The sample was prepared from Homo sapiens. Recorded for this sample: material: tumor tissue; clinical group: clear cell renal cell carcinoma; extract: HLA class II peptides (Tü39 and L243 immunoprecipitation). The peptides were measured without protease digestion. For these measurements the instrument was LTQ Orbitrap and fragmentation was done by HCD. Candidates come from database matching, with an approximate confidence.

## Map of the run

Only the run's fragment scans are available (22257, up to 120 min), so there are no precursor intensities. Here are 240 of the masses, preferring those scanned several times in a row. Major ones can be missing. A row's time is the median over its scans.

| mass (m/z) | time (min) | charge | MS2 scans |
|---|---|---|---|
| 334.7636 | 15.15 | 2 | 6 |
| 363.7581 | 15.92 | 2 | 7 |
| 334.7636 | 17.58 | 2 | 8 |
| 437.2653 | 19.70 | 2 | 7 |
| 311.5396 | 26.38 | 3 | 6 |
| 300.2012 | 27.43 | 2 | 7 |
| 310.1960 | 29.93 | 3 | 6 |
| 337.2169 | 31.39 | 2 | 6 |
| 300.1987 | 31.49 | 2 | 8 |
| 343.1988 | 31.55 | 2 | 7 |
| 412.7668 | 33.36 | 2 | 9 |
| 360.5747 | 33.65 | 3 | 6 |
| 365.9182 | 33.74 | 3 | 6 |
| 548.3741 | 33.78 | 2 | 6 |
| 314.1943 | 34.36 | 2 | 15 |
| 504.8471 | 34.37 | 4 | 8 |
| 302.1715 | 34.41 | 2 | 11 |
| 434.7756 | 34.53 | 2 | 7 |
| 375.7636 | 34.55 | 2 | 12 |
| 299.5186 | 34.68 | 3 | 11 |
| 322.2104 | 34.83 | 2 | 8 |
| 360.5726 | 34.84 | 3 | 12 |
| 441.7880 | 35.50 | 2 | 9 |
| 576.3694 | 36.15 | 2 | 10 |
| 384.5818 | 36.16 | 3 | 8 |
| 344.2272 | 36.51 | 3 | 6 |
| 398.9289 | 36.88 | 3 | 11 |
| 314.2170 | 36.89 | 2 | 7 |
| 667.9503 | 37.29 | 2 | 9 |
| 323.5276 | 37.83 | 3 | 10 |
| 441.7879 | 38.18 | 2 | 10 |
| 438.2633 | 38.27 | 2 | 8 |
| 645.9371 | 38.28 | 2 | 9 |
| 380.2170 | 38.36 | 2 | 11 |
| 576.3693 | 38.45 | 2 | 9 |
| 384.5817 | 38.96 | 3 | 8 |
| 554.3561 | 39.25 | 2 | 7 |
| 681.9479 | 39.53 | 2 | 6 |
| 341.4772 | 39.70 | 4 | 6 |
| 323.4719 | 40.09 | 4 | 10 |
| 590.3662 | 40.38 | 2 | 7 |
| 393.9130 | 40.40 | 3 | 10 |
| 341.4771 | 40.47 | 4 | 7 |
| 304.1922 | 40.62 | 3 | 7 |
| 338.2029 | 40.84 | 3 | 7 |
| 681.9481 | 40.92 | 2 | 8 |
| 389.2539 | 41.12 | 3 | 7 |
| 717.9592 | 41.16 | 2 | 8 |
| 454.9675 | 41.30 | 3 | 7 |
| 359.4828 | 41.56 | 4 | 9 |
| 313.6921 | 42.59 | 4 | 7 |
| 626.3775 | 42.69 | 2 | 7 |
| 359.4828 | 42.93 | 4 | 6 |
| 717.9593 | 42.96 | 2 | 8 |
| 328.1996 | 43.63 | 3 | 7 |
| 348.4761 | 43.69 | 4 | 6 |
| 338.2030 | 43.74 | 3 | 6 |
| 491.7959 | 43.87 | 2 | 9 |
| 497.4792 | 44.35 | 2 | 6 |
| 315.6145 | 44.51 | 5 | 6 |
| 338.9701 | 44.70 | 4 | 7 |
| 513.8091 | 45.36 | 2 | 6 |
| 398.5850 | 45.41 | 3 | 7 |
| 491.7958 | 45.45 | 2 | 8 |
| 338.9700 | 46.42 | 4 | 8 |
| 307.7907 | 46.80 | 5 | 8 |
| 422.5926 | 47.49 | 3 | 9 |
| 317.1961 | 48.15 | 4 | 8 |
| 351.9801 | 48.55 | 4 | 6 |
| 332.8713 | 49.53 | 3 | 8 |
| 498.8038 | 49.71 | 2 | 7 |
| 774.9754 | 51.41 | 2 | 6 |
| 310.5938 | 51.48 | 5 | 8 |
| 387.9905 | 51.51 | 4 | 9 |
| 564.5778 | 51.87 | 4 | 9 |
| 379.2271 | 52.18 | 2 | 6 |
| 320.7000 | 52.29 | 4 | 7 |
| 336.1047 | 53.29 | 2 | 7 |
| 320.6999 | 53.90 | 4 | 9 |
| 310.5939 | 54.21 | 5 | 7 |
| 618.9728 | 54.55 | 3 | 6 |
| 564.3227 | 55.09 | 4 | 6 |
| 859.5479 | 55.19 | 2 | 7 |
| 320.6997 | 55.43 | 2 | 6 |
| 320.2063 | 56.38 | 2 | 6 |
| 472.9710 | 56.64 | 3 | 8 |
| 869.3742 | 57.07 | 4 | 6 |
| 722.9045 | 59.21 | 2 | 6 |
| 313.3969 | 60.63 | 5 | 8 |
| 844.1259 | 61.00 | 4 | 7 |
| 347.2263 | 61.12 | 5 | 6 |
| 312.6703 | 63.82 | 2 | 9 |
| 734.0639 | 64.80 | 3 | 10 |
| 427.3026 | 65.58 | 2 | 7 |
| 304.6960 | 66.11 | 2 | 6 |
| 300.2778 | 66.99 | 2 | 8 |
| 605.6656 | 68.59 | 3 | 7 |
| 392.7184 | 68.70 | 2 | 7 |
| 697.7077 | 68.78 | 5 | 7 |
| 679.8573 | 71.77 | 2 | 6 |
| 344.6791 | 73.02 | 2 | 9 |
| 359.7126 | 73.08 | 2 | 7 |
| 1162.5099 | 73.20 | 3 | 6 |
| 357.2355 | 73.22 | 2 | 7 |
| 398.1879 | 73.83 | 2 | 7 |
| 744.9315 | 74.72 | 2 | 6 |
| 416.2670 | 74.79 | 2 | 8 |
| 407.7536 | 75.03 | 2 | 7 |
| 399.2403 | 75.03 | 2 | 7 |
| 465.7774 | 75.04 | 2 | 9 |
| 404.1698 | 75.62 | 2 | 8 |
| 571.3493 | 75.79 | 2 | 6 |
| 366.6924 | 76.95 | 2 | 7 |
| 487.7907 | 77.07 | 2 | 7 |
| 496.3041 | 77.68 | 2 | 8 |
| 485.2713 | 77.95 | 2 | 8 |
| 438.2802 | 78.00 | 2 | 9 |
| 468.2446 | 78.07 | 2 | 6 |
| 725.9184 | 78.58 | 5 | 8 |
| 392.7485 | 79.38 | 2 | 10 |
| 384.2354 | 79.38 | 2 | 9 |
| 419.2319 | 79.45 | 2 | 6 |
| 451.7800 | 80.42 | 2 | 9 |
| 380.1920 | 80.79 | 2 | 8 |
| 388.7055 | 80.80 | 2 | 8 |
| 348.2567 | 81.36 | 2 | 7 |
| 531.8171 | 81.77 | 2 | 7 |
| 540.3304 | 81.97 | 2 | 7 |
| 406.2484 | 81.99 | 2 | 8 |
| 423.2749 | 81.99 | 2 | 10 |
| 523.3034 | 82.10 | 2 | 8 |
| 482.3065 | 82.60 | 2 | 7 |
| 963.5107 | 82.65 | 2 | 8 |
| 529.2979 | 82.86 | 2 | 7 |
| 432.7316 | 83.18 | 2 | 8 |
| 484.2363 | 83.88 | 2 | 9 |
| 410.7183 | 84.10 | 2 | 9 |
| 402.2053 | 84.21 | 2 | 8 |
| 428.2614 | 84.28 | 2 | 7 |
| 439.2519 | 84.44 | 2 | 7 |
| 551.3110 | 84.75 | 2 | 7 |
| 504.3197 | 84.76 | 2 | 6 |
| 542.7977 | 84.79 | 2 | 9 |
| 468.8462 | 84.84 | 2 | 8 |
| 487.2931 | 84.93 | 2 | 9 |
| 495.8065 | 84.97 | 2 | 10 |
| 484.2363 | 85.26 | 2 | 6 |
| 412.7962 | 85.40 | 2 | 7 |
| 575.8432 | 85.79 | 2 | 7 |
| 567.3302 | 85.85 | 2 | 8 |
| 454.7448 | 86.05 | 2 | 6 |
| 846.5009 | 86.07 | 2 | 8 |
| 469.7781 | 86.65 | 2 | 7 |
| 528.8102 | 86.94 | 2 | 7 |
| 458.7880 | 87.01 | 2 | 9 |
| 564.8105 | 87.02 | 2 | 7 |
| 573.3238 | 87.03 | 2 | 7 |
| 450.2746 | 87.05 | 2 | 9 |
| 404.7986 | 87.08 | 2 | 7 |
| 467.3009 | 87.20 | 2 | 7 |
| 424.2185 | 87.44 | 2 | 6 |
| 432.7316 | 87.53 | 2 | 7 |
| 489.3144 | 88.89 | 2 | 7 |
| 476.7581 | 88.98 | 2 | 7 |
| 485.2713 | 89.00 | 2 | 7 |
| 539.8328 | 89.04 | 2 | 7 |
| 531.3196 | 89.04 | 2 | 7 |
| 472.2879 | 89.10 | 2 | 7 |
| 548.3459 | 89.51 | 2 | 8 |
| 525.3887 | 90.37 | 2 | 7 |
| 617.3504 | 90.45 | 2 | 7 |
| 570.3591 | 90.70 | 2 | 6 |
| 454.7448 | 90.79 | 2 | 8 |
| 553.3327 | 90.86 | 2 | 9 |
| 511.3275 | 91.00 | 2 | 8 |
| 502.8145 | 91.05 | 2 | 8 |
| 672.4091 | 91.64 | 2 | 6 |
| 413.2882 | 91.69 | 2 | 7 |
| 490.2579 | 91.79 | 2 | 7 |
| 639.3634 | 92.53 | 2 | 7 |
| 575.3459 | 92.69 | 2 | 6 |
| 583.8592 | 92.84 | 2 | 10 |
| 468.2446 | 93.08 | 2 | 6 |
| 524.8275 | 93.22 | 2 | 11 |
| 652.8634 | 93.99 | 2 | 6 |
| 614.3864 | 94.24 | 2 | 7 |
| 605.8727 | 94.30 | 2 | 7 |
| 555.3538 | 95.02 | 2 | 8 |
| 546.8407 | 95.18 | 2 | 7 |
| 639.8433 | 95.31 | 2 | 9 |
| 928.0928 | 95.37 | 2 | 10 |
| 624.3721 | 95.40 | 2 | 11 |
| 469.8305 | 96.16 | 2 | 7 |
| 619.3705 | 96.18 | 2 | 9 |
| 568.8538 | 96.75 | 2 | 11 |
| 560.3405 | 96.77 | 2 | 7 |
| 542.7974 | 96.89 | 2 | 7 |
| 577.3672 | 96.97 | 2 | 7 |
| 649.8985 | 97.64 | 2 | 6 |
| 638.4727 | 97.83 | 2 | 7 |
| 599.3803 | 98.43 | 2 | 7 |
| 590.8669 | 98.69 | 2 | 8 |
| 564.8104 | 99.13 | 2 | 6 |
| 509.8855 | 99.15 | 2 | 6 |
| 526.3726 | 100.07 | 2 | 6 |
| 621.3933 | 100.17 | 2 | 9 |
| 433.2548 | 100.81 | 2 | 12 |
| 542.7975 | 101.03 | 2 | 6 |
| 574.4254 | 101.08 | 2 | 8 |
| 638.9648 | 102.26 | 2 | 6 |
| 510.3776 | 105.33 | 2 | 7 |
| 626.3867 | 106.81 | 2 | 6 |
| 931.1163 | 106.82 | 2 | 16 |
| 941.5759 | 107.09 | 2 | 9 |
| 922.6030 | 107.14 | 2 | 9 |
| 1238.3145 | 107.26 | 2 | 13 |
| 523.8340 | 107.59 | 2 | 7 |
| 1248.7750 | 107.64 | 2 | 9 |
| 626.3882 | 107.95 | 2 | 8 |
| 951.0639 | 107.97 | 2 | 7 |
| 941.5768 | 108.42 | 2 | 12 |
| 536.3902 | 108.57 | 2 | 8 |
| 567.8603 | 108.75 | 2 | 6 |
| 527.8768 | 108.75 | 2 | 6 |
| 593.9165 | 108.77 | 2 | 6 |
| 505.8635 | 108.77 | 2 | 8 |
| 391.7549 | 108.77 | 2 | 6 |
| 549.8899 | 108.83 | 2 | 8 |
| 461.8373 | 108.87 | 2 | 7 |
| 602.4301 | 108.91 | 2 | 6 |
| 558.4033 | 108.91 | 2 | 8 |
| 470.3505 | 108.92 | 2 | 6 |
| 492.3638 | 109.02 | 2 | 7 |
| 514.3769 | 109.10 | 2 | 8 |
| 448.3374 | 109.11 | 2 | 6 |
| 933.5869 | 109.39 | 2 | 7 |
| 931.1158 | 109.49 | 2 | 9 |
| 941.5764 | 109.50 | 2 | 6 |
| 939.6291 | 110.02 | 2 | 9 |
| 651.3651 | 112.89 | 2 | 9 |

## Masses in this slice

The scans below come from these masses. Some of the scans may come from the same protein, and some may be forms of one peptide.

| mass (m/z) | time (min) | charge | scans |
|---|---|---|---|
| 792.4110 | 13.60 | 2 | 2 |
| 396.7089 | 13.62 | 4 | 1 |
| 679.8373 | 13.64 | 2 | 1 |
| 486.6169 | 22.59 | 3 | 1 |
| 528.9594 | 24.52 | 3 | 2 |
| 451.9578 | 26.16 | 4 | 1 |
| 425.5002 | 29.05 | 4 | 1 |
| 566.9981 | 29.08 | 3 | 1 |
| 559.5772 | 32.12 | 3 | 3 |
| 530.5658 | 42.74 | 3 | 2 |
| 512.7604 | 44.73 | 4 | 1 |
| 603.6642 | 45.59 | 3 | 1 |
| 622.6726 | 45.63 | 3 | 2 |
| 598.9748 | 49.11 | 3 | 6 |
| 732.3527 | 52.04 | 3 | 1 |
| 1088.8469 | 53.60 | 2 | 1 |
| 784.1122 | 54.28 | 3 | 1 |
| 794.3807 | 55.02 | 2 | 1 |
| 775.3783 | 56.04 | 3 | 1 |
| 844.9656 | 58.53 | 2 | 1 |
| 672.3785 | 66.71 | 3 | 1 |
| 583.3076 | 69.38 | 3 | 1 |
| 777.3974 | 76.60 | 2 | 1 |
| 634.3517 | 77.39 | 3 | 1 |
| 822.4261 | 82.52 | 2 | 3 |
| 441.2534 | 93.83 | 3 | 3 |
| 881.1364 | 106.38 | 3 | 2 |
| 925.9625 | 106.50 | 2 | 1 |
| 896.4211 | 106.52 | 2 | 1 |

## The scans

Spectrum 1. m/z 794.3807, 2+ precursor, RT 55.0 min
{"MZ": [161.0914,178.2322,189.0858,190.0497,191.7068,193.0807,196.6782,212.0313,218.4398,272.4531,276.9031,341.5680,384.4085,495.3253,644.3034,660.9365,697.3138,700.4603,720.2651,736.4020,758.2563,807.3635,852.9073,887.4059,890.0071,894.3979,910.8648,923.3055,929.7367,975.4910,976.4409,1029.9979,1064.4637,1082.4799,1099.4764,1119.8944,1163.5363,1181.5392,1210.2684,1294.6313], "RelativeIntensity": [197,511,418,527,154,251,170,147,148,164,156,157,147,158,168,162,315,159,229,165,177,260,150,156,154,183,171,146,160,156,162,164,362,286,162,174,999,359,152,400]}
Hits:
1. TELYHYSTSVITSS 0.99
Source protein: Nidogen-1 (NID1, P14543)
Peak identities:
193.0807 → y2
644.3034 → b5
807.3635 → b6
894.3979 → b7
1082.4799 → b9
1181.5392 → b10
1294.6313 → b11
1064.4637 → b9-H2O
1163.5363 → b10-H2O

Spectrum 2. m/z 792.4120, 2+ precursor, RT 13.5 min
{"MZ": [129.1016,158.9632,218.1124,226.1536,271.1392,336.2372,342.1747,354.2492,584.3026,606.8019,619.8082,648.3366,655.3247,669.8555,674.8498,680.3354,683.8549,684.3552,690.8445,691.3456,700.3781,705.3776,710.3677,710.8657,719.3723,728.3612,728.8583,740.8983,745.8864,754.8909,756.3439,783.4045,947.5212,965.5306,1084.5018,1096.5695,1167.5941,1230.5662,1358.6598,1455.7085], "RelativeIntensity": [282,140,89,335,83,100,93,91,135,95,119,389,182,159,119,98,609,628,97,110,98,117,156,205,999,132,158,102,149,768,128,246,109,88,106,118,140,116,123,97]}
Hits:
1. KPKTNMKHMAGAAAAG 0.99
Source protein: Major prion protein (PRNP, P04156)
Peak identities:
218.1124 → y3
756.3439 → y9
1230.5662 → y13
1358.6598 → y14
1455.7085 → y15
728.3612 → y15²⁺
226.1536 → b2
354.2492 → b3
700.3781 → b6
965.5306 → b8
1096.5695 → b9
584.3026 → b10²⁺
648.3366 → b12²⁺
683.8549 → b13²⁺
719.3723 → b14²⁺
754.8909 → b15²⁺
271.1392 → y4-H2O
336.2372 → b3-H2O
947.5212 → b8-H2O
674.8498 → b13-H2O²⁺
710.3677 → b14-H2O²⁺
710.8657 → b14-NH3²⁺
745.8864 → b15-H2O²⁺
783.4045 → precursor-H2O²⁺
684.3552 → b13²⁺ M+1
728.8583 → y15²⁺ M+1

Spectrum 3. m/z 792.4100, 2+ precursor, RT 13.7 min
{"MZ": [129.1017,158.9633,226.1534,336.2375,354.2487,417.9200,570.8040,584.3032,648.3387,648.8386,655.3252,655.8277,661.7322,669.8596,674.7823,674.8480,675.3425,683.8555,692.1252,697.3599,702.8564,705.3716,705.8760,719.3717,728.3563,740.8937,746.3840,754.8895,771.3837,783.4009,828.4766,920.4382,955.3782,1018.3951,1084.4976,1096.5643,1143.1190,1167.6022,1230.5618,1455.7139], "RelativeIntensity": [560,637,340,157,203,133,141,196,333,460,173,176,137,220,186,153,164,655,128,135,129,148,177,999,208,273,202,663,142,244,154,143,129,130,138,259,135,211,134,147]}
Same precursor as scan 2 and at about the same time. Shared peaks include scan 2's b10²⁺, b12²⁺, b13²⁺, b14²⁺, b15²⁺, y13, y15 and y15²⁺.
Hits:
1. KPKTNMKHMAGAAAAG 0.99
Source protein: Major prion protein (PRNP, P04156)
Peak identities:
1230.5618 → y13
1455.7139 → y15
728.3563 → y15²⁺
226.1534 → b2
354.2487 → b3
828.4766 → b7
1096.5643 → b9
1167.6022 → b10
584.3032 → b10²⁺
648.3387 → b12²⁺
683.8555 → b13²⁺
719.3717 → b14²⁺
754.8895 → b15²⁺
336.2375 → b3-H2O
674.8480 → b13-H2O²⁺
675.3425 → b13-NH3²⁺
746.3840 → b15-NH3²⁺
783.4009 → precursor-H2O²⁺
648.8386 → b12²⁺ M+1

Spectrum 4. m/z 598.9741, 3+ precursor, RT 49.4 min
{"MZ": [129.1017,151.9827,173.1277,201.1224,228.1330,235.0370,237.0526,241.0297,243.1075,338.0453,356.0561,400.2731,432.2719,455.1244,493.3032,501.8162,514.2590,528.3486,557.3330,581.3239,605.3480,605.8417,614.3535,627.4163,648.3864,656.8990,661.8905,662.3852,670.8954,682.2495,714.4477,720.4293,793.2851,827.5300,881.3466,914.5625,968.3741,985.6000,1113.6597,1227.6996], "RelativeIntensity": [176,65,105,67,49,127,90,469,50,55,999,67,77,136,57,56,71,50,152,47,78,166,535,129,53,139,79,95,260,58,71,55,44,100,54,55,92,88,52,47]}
Hits:
1. LETRAKKSACSDMLLE 0.60
Source protein: E3 ubiquitin-protein ligase TRIM37 (TRIM37, O94972), if the peptide is right
Peak identities:
827.5300 → b7
914.5625 → b8
985.6000 → b9
493.3032 → b9²⁺

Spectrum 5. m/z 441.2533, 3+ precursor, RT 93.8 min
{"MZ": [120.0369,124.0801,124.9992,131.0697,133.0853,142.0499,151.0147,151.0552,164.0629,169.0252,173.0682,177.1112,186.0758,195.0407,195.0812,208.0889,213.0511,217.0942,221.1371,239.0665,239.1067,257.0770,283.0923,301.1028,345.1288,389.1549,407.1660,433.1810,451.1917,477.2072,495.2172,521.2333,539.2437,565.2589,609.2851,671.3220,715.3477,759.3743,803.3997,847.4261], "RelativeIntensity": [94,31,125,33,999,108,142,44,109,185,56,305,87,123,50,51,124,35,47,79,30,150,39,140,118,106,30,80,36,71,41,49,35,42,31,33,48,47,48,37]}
Hits: not identified

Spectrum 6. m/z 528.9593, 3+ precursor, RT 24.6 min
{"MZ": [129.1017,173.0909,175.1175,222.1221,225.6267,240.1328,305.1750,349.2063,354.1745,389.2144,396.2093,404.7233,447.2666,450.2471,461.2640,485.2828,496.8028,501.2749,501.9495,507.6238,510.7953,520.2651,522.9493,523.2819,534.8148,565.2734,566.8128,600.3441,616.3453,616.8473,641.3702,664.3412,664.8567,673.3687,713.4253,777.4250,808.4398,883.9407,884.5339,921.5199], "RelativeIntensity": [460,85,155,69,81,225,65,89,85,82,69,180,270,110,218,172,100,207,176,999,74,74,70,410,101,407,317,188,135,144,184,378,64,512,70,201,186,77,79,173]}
Hits:
1. [-17.0265]-QKNVRAQLVDM[+15.9949]KR 0.99
Source protein: Fibrinogen alpha chain (FGA, P02671)
Peak identities:
175.1175 → y1
450.2471 → y3
225.6267 → y3²⁺
565.2734 → y4
664.3412 → y5
777.4250 → y6
389.2144 → y6²⁺
566.8128 → y9²⁺
616.3453 → y10²⁺
673.3687 → y11²⁺
240.1328 → b2
354.1745 → b3
305.1750 → b5²⁺
808.4398 → b7
404.7233 → b7²⁺
921.5199 → b8
461.2640 → b8²⁺
510.7953 → b9²⁺
501.2749 → y4-CH4SO
600.3441 → y5-CH4SO
713.4253 → y6-CH4SO
534.8148 → y9-CH4SO²⁺
641.3702 → y11-CH4SO²⁺
664.8567 → y11-NH3²⁺
222.1221 → b2-H2O
396.2093 → b7-NH3²⁺
507.6238 → precursor-CH4SO³⁺
522.9493 → precursor-H2O³⁺
523.2819 → precursor-NH3³⁺
616.8473 → y10²⁺ M+1

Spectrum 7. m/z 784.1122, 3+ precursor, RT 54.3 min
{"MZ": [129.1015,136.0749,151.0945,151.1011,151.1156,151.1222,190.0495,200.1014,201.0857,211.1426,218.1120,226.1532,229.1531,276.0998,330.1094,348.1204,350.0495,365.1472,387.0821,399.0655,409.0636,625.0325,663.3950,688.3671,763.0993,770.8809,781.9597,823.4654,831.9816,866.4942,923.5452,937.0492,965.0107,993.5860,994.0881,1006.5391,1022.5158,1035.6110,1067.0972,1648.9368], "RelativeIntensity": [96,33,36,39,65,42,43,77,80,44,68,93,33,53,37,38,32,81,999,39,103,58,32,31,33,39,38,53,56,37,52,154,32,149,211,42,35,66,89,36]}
Hits:
1. LPKPPKPVSKMRMATPLLM[+15.9949]QA 0.90
Source protein: HLA class II histocompatibility antigen gamma chain (CD74, P04233)
Peak identities:
218.1120 → y2
365.1472 → y3
688.3671 → y6
1006.5391 → y18²⁺
211.1426 → b2
831.9816 → b15²⁺
937.0492 → b17²⁺
993.5860 → b18²⁺
1067.0972 → b19²⁺
200.1014 → y2-H2O
201.0857 → y2-NH3
348.1204 → y3-NH3
823.4654 → b15-NH3²⁺
994.0881 → b18²⁺ M+1

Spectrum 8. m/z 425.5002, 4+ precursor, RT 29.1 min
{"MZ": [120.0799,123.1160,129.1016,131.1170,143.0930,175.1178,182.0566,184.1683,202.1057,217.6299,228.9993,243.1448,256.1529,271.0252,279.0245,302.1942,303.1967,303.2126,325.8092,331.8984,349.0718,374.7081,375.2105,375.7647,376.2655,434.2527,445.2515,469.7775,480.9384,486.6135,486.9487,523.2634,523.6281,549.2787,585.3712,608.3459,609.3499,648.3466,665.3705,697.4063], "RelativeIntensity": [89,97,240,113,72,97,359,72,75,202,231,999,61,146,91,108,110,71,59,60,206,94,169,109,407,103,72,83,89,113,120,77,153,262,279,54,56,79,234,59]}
Hits:
1. LQKNVRAQLVDMKR 0.99
Source protein: Fibrinogen alpha chain (FGA, P02671)
Peak identities:
175.1178 → y1
303.2126 → y2
434.2527 → y3
217.6299 → y3²⁺
549.2787 → y4
648.3466 → y5
445.2515 → y7²⁺
608.3459 → y10²⁺
665.3705 → y11²⁺
486.6135 → y12³⁺
469.7775 → b8²⁺
486.9487 → y12³⁺ M+1

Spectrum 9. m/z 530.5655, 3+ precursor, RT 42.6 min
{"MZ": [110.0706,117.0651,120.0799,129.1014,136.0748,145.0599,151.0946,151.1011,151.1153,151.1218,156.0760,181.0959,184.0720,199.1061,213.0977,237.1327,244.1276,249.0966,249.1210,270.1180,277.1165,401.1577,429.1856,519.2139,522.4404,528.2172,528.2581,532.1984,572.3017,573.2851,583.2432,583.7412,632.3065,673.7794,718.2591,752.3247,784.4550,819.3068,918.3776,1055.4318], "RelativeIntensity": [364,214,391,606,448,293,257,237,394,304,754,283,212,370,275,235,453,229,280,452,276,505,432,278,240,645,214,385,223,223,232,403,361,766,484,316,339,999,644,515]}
Hits:
1. SGVYQHVTGEMMGGH 0.99
Source protein: Cathepsin B (CTSB, P07858)
Peak identities:
156.0760 → y1
213.0977 → y2
270.1180 → y3
401.1577 → y4
532.1984 → y5
718.2591 → y7
819.3068 → y8
918.3776 → y9
1055.4318 → y10
528.2172 → y10²⁺
673.7794 → y12²⁺
145.0599 → b2
244.1276 → b3
519.2139 → y10-H2O²⁺
583.2432 → y11-H2O²⁺
583.7412 → y11-NH3²⁺
117.0651 → a2
237.1327 → internal HV
429.1856 → internal YQH
528.2581 → internal VYQH
110.0706 → immonium H
136.0748 → immonium Y

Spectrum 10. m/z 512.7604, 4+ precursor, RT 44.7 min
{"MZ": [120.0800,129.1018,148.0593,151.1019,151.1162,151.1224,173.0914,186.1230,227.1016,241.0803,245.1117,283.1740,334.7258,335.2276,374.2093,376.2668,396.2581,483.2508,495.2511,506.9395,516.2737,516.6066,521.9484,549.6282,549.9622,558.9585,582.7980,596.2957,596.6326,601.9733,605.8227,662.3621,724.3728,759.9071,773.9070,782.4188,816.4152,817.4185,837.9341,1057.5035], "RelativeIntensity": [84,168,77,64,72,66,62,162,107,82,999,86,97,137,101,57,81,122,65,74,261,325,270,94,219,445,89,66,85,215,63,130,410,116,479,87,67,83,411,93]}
Hits:
1. PGKIDVHWTRAGEVQEPE 0.90
Source protein: Zinc-alpha-2-glycoprotein (AZGP1, P25311)
Peak identities:
148.0593 → y1
245.1117 → y2
283.1740 → b3
396.2581 → b4
374.2093 → b7²⁺
724.3728 → b13²⁺
483.2508 → b13³⁺
773.9070 → b14²⁺
516.2737 → b14³⁺
837.9341 → b15²⁺
558.9585 → b15³⁺
601.9733 → b16³⁺
227.1016 → y2-H2O
186.1230 → internal GK
516.6066 → b14³⁺ M+1

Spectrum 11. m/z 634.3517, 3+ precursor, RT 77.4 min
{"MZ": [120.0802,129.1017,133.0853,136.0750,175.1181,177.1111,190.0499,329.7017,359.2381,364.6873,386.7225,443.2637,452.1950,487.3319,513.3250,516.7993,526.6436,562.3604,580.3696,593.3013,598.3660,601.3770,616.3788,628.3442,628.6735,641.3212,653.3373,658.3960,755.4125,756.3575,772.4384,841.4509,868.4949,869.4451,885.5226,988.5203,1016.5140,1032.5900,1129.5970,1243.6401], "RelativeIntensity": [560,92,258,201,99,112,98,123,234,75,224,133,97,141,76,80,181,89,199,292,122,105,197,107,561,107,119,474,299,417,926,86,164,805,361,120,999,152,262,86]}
Hits:
1. [-17.0265]-QPDLRYLFLNGNKLAR 0.99
Source protein: Leucine-rich alpha-2-glycoprotein (LRG1, P02750)
Peak identities:
175.1181 → y1
359.2381 → y3
487.3319 → y4
601.3770 → y5
658.3960 → y6
329.7017 → y6²⁺
772.4384 → y7
386.7225 → y7²⁺
885.5226 → y8
443.2637 → y8²⁺
1032.5900 → y9
516.7993 → y9²⁺
526.6436 → y13³⁺
593.3013 → b5
756.3575 → b6
869.4451 → b7
1016.5140 → b8
1129.5970 → b9
1243.6401 → b10
755.4125 → y7-NH3
868.4949 → y8-NH3
841.4509 → a7
988.5203 → a8
628.3442 → precursor-H2O³⁺
628.6735 → precursor-NH3³⁺
120.0802 → immonium F
136.0750 → immonium Y

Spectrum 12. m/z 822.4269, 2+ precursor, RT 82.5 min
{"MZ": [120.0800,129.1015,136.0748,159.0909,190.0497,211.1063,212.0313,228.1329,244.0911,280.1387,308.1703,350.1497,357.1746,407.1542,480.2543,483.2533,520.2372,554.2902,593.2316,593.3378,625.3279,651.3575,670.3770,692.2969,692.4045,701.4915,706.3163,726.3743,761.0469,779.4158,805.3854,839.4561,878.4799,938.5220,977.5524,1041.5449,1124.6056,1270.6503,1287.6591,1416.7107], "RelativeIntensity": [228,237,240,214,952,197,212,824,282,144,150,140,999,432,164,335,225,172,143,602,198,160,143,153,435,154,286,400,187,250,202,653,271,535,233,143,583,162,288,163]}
Hits:
1. INEYWVLTAAHVVE 0.99
Source protein: Complement C1s subcomponent (C1S, P09871)
Peak identities:
483.2533 → y4
554.2902 → y5
625.3279 → y6
726.3743 → y7
839.4561 → y8
938.5220 → y9
1124.6056 → y10
1287.6591 → y11
1416.7107 → y12
228.1329 → b2
357.1746 → b3
520.2372 → b4
706.3163 → b5
805.3854 → b6
211.1063 → b2-NH3
244.0911 → internal NE
280.1387 → internal AAH
308.1703 → internal AHV
350.1497 → internal YW
407.1542 → internal NEY
593.2316 → internal NEYW
136.0748 → immonium Y
159.0909 → immonium W

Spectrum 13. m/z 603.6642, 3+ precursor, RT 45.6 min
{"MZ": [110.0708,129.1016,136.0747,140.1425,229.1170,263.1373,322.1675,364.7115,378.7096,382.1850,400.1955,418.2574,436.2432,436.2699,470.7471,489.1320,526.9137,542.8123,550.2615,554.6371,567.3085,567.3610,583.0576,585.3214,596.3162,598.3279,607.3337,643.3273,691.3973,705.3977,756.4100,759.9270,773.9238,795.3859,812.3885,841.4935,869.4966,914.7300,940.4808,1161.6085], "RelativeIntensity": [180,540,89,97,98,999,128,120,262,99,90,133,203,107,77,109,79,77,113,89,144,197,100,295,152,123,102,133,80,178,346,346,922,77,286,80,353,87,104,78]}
Hits:
1. SHRYVILKSEPVHPF 0.99
Source protein: Prolow-density lipoprotein receptor-related protein 1 (LRP1, Q07954)
Peak identities:
263.1373 → y2
400.1955 → y3
596.3162 → y5
812.3885 → y7
940.4808 → y8
470.7471 → y8²⁺
643.3273 → b5
322.1675 → b5²⁺
756.4100 → b6
378.7096 → b6²⁺
869.4966 → b7
542.8123 → b9²⁺
607.3337 → b10²⁺
705.3977 → b12²⁺
773.9238 → b13²⁺
382.1850 → y3-H2O
598.3279 → b10-H2O²⁺
841.4935 → a7
110.0708 → immonium H
136.0747 → immonium Y

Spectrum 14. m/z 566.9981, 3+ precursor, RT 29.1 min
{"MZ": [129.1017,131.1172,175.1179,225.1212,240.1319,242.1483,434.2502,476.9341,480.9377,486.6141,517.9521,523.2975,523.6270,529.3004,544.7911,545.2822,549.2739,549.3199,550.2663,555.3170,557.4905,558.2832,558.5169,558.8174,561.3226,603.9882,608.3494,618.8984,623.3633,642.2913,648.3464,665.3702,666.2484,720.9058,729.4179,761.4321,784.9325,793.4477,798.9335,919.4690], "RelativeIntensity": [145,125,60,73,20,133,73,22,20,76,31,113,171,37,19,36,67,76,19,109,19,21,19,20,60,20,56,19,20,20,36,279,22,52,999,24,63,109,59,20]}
Same neutral mass as scan 8, at another charge and at about the same time. Shared peaks include that scan's y1, y3, y4, y5, y10²⁺, y11²⁺ and y12³⁺.
Hits:
1. LQKNVRAQLVDMKR 0.99
Source protein: Fibrinogen alpha chain (FGA, P02671)
Peak identities:
175.1179 → y1
434.2502 → y3
549.2739 → y4
648.3464 → y5
761.4321 → y6
558.8174 → y9²⁺
608.3494 → y10²⁺
665.3702 → y11²⁺
729.4179 → y12²⁺
486.6141 → y12³⁺
793.4477 → y13²⁺
529.3004 → y13³⁺
242.1483 → b2
720.9058 → y12-NH3²⁺
784.9325 → y13-NH3²⁺
225.1212 → b2-NH3
561.3226 → precursor-NH3³⁺

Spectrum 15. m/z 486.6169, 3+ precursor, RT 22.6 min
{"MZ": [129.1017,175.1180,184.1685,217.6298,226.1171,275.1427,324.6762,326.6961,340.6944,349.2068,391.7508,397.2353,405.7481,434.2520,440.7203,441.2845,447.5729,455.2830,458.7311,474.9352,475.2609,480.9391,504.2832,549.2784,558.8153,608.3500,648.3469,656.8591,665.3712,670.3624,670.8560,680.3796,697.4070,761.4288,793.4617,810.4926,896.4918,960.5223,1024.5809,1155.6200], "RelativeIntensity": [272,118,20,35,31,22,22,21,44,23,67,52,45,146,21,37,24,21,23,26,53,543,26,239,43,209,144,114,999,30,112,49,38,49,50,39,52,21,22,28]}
Relative to scan 8, the neutral mass is about 241.14 Da lighter. Recurring here: scan 8's y1, y3, y3²⁺, y4, y5, y10²⁺ and y11²⁺. Moved by the same mass, divided by the ion's charge: scan 8's b8²⁺ to 349.2068 (b6²⁺ here), y7²⁺ to 324.6762 (y5²⁺ here).
Hits:
1. KNVRAQLVDMKR 0.99
Source protein: Fibrinogen alpha chain (FGA, P02671)
Peak identities:
175.1180 → y1
434.2520 → y3
217.6298 → y3²⁺
549.2784 → y4
275.1427 → y4²⁺
648.3469 → y5
324.6762 → y5²⁺
761.4288 → y6
960.5223 → y8
558.8153 → y9²⁺
608.3500 → y10²⁺
665.3712 → y11²⁺
697.4070 → b6
349.2068 → b6²⁺
810.4926 → b7
405.7481 → b7²⁺
455.2830 → b8²⁺
1024.5809 → b9
1155.6200 → b10
656.8591 → y11-NH3²⁺
226.1171 → b2-NH3
680.3796 → b6-NH3
340.6944 → b6-NH3²⁺
793.4617 → b7-NH3
397.2353 → b7-NH3²⁺
504.2832 → b9-NH3²⁺
480.9391 → precursor-NH3³⁺

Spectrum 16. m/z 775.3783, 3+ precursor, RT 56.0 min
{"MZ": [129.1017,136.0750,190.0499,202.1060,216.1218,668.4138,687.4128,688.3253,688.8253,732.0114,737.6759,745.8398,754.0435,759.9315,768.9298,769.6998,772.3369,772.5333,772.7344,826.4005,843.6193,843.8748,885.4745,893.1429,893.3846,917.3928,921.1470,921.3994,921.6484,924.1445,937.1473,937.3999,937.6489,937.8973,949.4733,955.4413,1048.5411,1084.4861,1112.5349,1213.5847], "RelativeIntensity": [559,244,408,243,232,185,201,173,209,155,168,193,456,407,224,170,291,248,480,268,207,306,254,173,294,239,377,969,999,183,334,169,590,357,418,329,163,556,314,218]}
Hits:
1. [+42.0106]-SNPRSLEEEKYDM[+15.9949]SGARLAL 0.90
Source protein: Caspase-14 (CASP14, P31944), a common contaminant
Peak identities:
687.4128 → y7
949.4733 → y9
1112.5349 → y10
826.4005 → b7
955.4413 → b8
1084.4861 → b9
688.3253 → b11²⁺
745.8398 → b12²⁺
885.4745 → y9-CH4SO
1048.5411 → y10-CH4SO
754.0435 → precursor-CH4SO³⁺
769.6998 → precursor-NH3³⁺
136.0750 → immonium Y
688.8253 → b11²⁺ M+1

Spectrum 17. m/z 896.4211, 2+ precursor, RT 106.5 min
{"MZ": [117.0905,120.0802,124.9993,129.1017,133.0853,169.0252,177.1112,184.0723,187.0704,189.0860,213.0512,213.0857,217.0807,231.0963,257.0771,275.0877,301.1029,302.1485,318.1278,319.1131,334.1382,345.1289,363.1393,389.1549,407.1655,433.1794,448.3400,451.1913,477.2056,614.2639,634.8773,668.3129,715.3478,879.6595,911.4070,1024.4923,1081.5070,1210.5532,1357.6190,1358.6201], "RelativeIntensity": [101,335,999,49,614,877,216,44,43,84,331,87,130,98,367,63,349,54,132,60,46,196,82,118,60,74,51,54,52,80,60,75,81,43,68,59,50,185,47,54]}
Hits:
1. FPGFFSPMLGEFVSET 0.90
Source protein: Fibrinogen alpha chain (FGA, P02671)
Peak identities:
302.1485 → b3
911.4070 → b8
1024.4923 → b9
1081.5070 → b10
1210.5532 → b11
1357.6190 → b12
231.0963 → y2-H2O
318.1278 → y3-H2O
120.0802 → immonium F
1358.6201 → b12 M+1

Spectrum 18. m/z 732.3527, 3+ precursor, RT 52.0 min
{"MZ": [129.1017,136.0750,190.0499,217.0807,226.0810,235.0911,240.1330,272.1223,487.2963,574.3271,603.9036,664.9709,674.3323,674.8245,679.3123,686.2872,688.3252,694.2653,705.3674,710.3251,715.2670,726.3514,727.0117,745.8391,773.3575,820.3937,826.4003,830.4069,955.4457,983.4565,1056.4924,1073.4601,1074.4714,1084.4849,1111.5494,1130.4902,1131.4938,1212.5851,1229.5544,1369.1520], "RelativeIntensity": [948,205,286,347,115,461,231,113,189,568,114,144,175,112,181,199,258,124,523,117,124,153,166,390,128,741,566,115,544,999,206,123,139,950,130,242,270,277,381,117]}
Compared with scan 16, this peptide measures about 129.08 Da lighter. The peaks in common include scan 16's b7, b8, b9, b11²⁺ and b12²⁺. Moved by the same mass: that scan's y9 to 820.3937 (y8 here), y10 to 983.4565 (y9 here).
Hits:
1. [+42.0106]-SNPRSLEEEKYDMSGARLA 0.90
Source protein: Caspase-14 (CASP14, P31944), a common contaminant
Peak identities:
487.2963 → y5
574.3271 → y6
705.3674 → y7
820.3937 → y8
983.4565 → y9
1111.5494 → y10
826.4003 → b7
955.4457 → b8
1084.4849 → b9
1212.5851 → b10
688.3252 → b11²⁺
745.8391 → b12²⁺
226.0810 → b2-H2O
1056.4924 → a9
726.3514 → precursor-H2O³⁺
136.0750 → immonium Y

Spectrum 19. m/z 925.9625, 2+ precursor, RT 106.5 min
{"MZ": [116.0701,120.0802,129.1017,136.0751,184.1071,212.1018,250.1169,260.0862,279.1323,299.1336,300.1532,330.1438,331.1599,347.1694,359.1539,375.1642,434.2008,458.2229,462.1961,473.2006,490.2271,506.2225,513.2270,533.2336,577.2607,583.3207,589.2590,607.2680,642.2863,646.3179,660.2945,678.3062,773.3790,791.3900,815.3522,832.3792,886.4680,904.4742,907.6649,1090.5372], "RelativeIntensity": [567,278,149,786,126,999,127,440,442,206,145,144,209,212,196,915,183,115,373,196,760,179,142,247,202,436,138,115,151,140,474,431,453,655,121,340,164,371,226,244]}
Hits:
1. SGDVFTALIGEIASPNYP 0.99
Source protein: Complement C1s subcomponent (C1S, P09871)
Peak identities:
116.0701 → y1
279.1323 → y2
490.2271 → y4
577.2607 → y5
260.0862 → b3
359.1539 → b4
506.2225 → b5
607.2680 → b6
678.3062 → b7
791.3900 → b8
904.4742 → b9
1090.5372 → b11
375.1642 → y3-H2O
473.2006 → y4-NH3
589.2590 → b6-H2O
660.2945 → b7-H2O
773.3790 → b8-H2O
886.4680 → b9-H2O
331.1599 → a4
184.1071 → internal PN-CO
212.1018 → internal PN
299.1336 → internal SPN
300.1532 → internal IGE
462.1961 → internal SPNY
120.0802 → immonium F
136.0751 → immonium Y

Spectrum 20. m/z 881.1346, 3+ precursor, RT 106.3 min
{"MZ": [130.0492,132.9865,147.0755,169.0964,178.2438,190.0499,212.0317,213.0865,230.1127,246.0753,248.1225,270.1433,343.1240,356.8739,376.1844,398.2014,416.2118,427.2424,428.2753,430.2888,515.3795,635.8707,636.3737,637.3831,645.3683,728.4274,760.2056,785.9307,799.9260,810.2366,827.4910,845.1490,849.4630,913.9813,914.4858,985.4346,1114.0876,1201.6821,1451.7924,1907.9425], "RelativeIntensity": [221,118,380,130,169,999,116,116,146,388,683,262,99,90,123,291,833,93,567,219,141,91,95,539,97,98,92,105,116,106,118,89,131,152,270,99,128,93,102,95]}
Hits:
1. KKAGTELVNFLSYFVELGTQPATQ 0.90
Source protein: Apolipoprotein A-II (APOA2, P02652)
Peak identities:
147.0755 → y1
248.1225 → y2
416.2118 → y4
728.4274 → b7
827.4910 → b8
1201.6821 → b11
1451.7924 → b13
799.9260 → b14²⁺
849.4630 → b15²⁺
913.9813 → b16²⁺
130.0492 → y1-NH3
230.1127 → y2-H2O
398.2014 → y4-H2O
169.0964 → internal PA
270.1433 → internal PAT
376.1844 → internal FVE
914.4858 → b16²⁺ M+1

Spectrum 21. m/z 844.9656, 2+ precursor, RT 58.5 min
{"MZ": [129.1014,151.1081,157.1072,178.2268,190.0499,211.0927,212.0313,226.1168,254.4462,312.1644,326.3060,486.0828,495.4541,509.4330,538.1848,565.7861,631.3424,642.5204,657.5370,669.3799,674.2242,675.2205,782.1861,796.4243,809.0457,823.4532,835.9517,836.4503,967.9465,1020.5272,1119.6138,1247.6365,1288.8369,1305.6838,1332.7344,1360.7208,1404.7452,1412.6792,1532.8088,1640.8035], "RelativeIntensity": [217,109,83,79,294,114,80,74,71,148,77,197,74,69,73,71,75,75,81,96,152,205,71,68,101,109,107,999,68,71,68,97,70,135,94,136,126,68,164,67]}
Hits:
1. RQVWVYTGASVLGPR 0.99
Source protein: Matrix metalloproteinase-9 (MMP9, P14780)
Peak identities:
1020.5272 → y10
1119.6138 → y11
1305.6838 → y12
1404.7452 → y13
1532.8088 → y14
669.3799 → b5
1247.6365 → b11
1360.7208 → b12
157.1072 → y1-H2O
312.1644 → y3-NH3
565.7861 → b10-H2O²⁺
1332.7344 → a12
835.9517 → precursor-H2O²⁺
836.4503 → precursor-NH3²⁺

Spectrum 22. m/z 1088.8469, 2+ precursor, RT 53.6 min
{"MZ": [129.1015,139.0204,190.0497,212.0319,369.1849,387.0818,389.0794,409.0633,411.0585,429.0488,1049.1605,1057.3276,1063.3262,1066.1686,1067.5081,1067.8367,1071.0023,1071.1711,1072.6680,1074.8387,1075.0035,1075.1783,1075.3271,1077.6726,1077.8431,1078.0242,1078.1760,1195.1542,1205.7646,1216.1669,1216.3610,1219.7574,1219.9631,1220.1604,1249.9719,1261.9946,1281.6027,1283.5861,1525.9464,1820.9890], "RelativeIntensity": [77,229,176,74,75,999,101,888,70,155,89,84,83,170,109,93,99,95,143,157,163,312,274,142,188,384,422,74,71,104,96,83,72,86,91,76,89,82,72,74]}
Hits: unknown

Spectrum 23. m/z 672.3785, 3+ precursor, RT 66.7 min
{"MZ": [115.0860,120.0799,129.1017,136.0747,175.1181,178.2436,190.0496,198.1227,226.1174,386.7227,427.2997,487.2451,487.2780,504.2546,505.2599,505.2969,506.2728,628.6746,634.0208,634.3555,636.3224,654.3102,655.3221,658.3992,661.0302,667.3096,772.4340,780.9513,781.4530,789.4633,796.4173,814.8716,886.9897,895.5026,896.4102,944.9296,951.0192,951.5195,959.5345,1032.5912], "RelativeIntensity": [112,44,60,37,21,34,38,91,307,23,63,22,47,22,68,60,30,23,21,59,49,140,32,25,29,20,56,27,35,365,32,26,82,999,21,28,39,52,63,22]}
Against scan 11, the neutral mass is about 114.08 Da heavier. The peaks in common include that scan's y1, y6, y7, y7²⁺ and y9.
Hits:
1. PQPDLRYLFLNGNKLAR 0.90
Source protein: Leucine-rich alpha-2-glycoprotein (LRG1, P02750)
Peak identities:
175.1181 → y1
658.3992 → y6
772.4340 → y7
386.7227 → y7²⁺
1032.5912 → y9
789.4633 → y13²⁺
895.5026 → y15²⁺
959.5345 → y16²⁺
226.1174 → b2
780.9513 → y13-NH3²⁺
886.9897 → y15-NH3²⁺
951.0192 → y16-NH3²⁺
198.1227 → a2
120.0799 → immonium F
136.0747 → immonium Y
781.4530 → y13-NH3²⁺ M+1
951.5195 → y16-NH3²⁺ M+1

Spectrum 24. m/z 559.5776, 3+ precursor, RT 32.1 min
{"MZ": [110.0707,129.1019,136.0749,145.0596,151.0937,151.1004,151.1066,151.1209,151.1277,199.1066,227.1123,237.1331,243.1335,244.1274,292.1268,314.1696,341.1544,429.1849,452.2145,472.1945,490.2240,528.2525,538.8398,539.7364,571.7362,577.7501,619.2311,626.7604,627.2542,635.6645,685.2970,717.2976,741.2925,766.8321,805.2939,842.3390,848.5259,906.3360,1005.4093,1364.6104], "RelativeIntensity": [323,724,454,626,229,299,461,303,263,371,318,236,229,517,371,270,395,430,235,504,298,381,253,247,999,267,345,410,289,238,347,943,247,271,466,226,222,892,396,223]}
Relative to scan 9, the neutral mass is about 87.04 Da heavier. Recurring here: that scan's b2 and b3. Moved by the same mass, divided by the ion's charge: that scan's y5 to 619.2311 (y6 here), y7 to 805.2939 (y8 here), y8 to 906.3360 (y9 here), y9 to 1005.4093 (y10 here), y10²⁺ to 571.7362 (y11²⁺ here).
Hits:
1. SGVYQHVTGEM[+15.9949]MGGHA 0.90
2. SGVYQHVTGEMM[+15.9949]GGHA 0.05
The site of the modification is ambiguous.
Source protein: Cathepsin B (CTSB, P07858)
Peak identities under the best match:
227.1123 → y2
341.1544 → y4
472.1945 → y5
619.2311 → y6
805.2939 → y8
906.3360 → y9
1005.4093 → y10
571.7362 → y11²⁺
717.2976 → y13²⁺
766.8321 → y14²⁺
145.0596 → b2
244.1274 → b3
741.2925 → y8-CH4SO
842.3390 → y9-CH4SO
539.7364 → y11-CH4SO²⁺
626.7604 → y12-H2O²⁺
627.2542 → y12-NH3²⁺
685.2970 → y13-CH4SO²⁺
237.1331 → internal HV
292.1268 → internal YQ
429.1849 → internal YQH
528.2525 → internal VYQH
110.0707 → immonium H
136.0749 → immonium Y

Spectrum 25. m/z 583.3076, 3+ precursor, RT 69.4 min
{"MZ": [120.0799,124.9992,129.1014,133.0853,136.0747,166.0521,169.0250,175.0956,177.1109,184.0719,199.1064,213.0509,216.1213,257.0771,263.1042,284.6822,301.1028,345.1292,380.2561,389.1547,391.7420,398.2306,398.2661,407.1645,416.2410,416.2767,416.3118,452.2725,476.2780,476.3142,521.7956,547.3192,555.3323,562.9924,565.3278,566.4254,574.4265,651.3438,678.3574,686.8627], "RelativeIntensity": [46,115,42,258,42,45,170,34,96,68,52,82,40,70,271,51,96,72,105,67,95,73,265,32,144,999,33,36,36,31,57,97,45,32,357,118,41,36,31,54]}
Hits:
1. KMRMATPLLMQALPM[+15.9949] 0.90
Source protein: HLA class II histocompatibility antigen gamma chain (CD74, P04233)
Peak identities:
166.0521 → y1
263.1042 → y2
416.2410 → b3
521.7956 → b9²⁺
651.3438 → b11²⁺
686.8627 → b12²⁺
199.1064 → y2-CH4SO
398.2306 → b3-H2O

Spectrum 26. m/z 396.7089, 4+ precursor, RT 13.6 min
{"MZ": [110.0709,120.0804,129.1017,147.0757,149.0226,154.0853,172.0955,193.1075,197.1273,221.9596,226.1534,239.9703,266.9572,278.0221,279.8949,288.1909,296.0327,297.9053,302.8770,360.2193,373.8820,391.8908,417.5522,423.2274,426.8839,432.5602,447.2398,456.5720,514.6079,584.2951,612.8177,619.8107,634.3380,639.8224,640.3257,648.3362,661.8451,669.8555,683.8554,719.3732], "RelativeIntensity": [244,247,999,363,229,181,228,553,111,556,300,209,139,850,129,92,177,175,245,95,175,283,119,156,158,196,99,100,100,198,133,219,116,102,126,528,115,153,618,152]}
Same neutral mass as scan 3, in a different charge state and at about the same time. Recurring here: scan 3's b2, b12²⁺, b13²⁺ and b14²⁺.
Hits:
1. KPKTNMKHMAGAAAAG 0.90
Source protein: Major prion protein (PRNP, P04156)
Peak identities:
147.0757 → y2
226.1534 → b2
612.8177 → b11²⁺
648.3362 → b12²⁺
432.5602 → b12³⁺
683.8554 → b13²⁺
719.3732 → b14²⁺
639.8224 → b12-NH3²⁺
110.0709 → immonium H
640.3257 → b12-NH3²⁺ M+1

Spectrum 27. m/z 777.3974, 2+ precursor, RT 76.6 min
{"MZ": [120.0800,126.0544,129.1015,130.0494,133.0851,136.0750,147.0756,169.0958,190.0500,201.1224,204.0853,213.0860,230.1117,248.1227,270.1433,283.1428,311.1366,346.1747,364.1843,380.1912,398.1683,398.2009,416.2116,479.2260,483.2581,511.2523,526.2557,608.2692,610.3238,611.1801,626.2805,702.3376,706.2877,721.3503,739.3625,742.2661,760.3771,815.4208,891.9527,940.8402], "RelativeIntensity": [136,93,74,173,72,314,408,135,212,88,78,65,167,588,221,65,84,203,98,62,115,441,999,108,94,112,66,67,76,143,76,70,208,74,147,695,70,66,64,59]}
Compared with scan 20, this peptide measures about 1087.60 Da lighter. Shared peaks include that scan's y1, y2 and y4. Shifted by that mass: scan 20's b13 to 364.1843 (b3 here).
Hits:
1. LSYFVELGTQPATQ 0.99
Source protein: Apolipoprotein A-II (APOA2, P02652)
Peak identities:
147.0756 → y1
248.1227 → y2
416.2116 → y4
702.3376 → y7
815.4208 → y8
201.1224 → b2
364.1843 → b3
511.2523 → b4
610.3238 → b5
739.3625 → b6
130.0494 → y1-NH3
230.1117 → y2-H2O
398.2009 → y4-H2O
526.2557 → y5-H2O
346.1747 → b3-H2O
721.3503 → b6-H2O
483.2581 → a4
169.0958 → internal PA
270.1433 → internal PAT
283.1428 → internal YF-CO
311.1366 → internal YF
398.1683 → internal SYF
120.0800 → immonium F
136.0750 → immonium Y

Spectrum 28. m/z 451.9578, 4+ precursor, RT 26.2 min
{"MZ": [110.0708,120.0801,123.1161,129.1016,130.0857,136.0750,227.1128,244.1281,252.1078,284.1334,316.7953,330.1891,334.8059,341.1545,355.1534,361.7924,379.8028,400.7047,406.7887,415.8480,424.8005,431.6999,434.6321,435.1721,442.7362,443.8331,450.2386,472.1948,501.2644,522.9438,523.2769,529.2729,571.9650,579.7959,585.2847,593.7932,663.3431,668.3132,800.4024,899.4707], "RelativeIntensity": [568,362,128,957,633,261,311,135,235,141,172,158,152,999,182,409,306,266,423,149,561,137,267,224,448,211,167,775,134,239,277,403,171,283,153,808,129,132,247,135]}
Compared with scan 24, this peptide measures about 128.09 Da heavier. The peaks in common include scan 24's y2, y4 and y5.
Hits:
1. KSGVYQHVTGEM[+15.9949]MGGHA 0.95
Source protein: Cathepsin B (CTSB, P07858)
Peak identities:
227.1128 → y2
284.1334 → y3
341.1545 → y4
472.1948 → y5
663.3431 → b6
800.4024 → b7
400.7047 → b7²⁺
899.4707 → b8
450.2386 → b8²⁺
529.2729 → b10²⁺
593.7932 → b11²⁺
585.2847 → b11-NH3²⁺
244.1281 → internal SGV
252.1078 → internal GGH
110.0708 → immonium H
136.0750 → immonium Y

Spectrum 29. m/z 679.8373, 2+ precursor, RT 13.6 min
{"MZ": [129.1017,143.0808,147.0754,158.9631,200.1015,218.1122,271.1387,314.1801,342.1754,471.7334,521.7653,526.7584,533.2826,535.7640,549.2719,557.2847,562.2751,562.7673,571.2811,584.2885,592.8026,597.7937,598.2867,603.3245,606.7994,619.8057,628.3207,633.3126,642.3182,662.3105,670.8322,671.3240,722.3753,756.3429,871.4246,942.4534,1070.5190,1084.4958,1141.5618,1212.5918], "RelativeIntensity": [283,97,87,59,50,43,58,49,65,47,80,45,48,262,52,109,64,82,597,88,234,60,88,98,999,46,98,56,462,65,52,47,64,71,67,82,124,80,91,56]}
Compared with scan 3, the neutral mass is about 225.15 Da lighter. Shifted by that mass, divided by the ion's charge: scan 3's b7 to 603.3245 (b5 here), b9 to 871.4246 (b7 here), b10 to 942.4534 (b8 here), b10²⁺ to 471.7334 (b8²⁺ here), b12²⁺ to 535.7640 (b10²⁺ here).
Hits:
1. KTNMKHMAGAAAAG 0.99
Source protein: Major prion protein (PRNP, P04156)
Peak identities:
147.0754 → y2
218.1122 → y3
756.3429 → y9
603.3245 → b5
871.4246 → b7
942.4534 → b8
471.7334 → b8²⁺
1070.5190 → b10
535.7640 → b10²⁺
1141.5618 → b11
571.2811 → b11²⁺
1212.5918 → b12
606.7994 → b12²⁺
642.3182 → b13²⁺
200.1015 → y3-H2O
271.1387 → y4-H2O
722.3753 → b6-H2O
526.7584 → b10-H2O²⁺
562.2751 → b11-H2O²⁺
562.7673 → b11-NH3²⁺
597.7937 → b12-H2O²⁺
598.2867 → b12-NH3²⁺
633.3126 → b13-H2O²⁺
670.8322 → precursor-H2O²⁺
671.3240 → precursor-NH3²⁺
143.0808 → internal AA

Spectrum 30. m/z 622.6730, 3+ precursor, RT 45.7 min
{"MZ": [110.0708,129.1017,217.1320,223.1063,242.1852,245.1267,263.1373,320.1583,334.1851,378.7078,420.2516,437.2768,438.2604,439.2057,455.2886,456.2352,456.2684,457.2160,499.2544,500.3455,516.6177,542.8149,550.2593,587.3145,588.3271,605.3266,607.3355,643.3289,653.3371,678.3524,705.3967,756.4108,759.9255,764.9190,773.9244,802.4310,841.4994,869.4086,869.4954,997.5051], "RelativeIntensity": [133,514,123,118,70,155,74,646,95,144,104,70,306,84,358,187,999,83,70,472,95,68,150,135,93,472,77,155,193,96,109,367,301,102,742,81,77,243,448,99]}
Against scan 13, the neutral mass is about 57.03 Da heavier. Shared peaks include that scan's b5, b6, b6²⁺, b7, b9²⁺, b10²⁺, b12²⁺ and b13²⁺. Moved by the same mass: scan 13's y2 to 320.1583 (y3 here), y3 to 457.2160 (y4 here), y5 to 653.3371 (y6 here), y7 to 869.4086 (y8 here), y8 to 997.5051 (y9 here).
Hits:
1. SHRYVILKSEPVHPFG 0.99
Source protein: Prolow-density lipoprotein receptor-related protein 1 (LRP1, Q07954)
Peak identities:
223.1063 → y2
320.1583 → y3
457.2160 → y4
653.3371 → y6
869.4086 → y8
997.5051 → y9
499.2544 → y9²⁺
643.3289 → b5
756.4108 → b6
378.7078 → b6²⁺
869.4954 → b7
542.8149 → b9²⁺
607.3355 → b10²⁺
705.3967 → b12²⁺
773.9244 → b13²⁺
439.2057 → y4-H2O
764.9190 → b13-H2O²⁺
841.4994 → a7
217.1320 → internal PF-CO
242.1852 → internal LK
245.1267 → internal PF
263.1373 → internal YV
334.1851 → internal PVH
110.0708 → immonium H

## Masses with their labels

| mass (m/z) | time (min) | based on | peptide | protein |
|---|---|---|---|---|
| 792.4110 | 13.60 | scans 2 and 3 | KPKTNMKHMAGAAAAG | PRNP |
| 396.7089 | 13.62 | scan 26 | KPKTNMKHMAGAAAAG | PRNP |
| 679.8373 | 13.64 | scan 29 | KTNMKHMAGAAAAG | PRNP |
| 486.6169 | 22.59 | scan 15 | KNVRAQLVDMKR | FGA |
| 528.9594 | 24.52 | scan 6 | [-17.0265]-QKNVRAQLVDM[+15.9949]KR | FGA |
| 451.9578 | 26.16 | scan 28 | KSGVYQHVTGEM[+15.9949]MGGHA | CTSB |
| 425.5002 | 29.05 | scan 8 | LQKNVRAQLVDMKR | FGA |
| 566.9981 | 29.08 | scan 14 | LQKNVRAQLVDMKR | FGA |
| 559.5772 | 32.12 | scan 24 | SGVYQHVTGEM[+15.9949]MGGHA (site uncertain) | CTSB |
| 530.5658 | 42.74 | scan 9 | SGVYQHVTGEMMGGH | CTSB |
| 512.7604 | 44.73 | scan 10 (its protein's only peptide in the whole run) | PGKIDVHWTRAGEVQEPE | AZGP1 (rests on one peptide) |
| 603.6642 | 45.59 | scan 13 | SHRYVILKSEPVHPF | LRP1 |
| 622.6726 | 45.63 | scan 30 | SHRYVILKSEPVHPFG | LRP1 |
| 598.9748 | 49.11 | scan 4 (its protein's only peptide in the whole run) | LETRAKKSACSDMLLE (uncertain) | TRIM37, if the peptide is right (rests on one peptide) |
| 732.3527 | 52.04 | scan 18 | [+42.0106]-SNPRSLEEEKYDMSGARLA | CASP14, a contaminant |
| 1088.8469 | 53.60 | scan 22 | unlabelled | - |
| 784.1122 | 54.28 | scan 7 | LPKPPKPVSKMRMATPLLM[+15.9949]QA | CD74 |
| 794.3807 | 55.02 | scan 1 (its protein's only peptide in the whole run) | TELYHYSTSVITSS | NID1 (rests on one peptide) |
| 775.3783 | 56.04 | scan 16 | [+42.0106]-SNPRSLEEEKYDM[+15.9949]SGARLAL | CASP14, a contaminant |
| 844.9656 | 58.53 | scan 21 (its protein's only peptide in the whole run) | RQVWVYTGASVLGPR | MMP9 (rests on one peptide) |
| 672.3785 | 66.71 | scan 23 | PQPDLRYLFLNGNKLAR | LRG1 |
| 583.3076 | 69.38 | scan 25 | KMRMATPLLMQALPM[+15.9949] | CD74 |
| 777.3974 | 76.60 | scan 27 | LSYFVELGTQPATQ | APOA2 |
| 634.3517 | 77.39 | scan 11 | [-17.0265]-QPDLRYLFLNGNKLAR | LRG1 |
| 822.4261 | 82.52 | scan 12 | INEYWVLTAAHVVE | C1S |
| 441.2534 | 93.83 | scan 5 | likely an ethoxylated polymer, in a series with steps of C2H4O | - |
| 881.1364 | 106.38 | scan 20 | KKAGTELVNFLSYFVELGTQPATQ | APOA2 |
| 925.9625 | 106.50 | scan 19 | SGDVFTALIGEIASPNYP | C1S |
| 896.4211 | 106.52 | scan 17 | FPGFFSPMLGEFVSET | FGA |

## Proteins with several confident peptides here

- Scans 2, 3, 26 and 29: 2 peptides of Major prion protein (PRNP, P04156). These scans cover residues 104-119 of its 253 residues.
- Scans 6, 8, 14, 15 and 17: 4 peptides of Fibrinogen alpha chain (FGA, P02671). These scans cover residues 155-168 and 529-544 of its 866 residues.
- Scans 7 and 25: 2 peptides of HLA class II histocompatibility antigen gamma chain (CD74, P04233). These scans cover residues 97-120 of its 296 residues.
- Scans 9, 24 and 28: 3 peptides of Cathepsin B (CTSB, P07858). These scans cover residues 263-279 of its 339 residues.
- Scans 11 and 23: 2 peptides of Leucine-rich alpha-2-glycoprotein (LRG1, P02750). These scans cover residues 234-250 of its 347 residues.
- Scans 12 and 19: 2 peptides of Complement C1s subcomponent (C1S, P09871). These scans cover residues 176-193 and 465-478 of its 688 residues.
- Scans 13 and 30: 2 peptides of Prolow-density lipoprotein receptor-related protein 1 (LRP1, Q07954). These scans cover residues 2409-2424 of its 4544 residues.
- Scans 16 and 18: 2 peptides of Caspase-14 (CASP14, P31944), a common contaminant. These scans cover residues 2-21 of its 242 residues.
- Scans 20 and 27: 2 peptides of Apolipoprotein A-II (APOA2, P02652). These scans cover residues 77-100 of its 100 residues.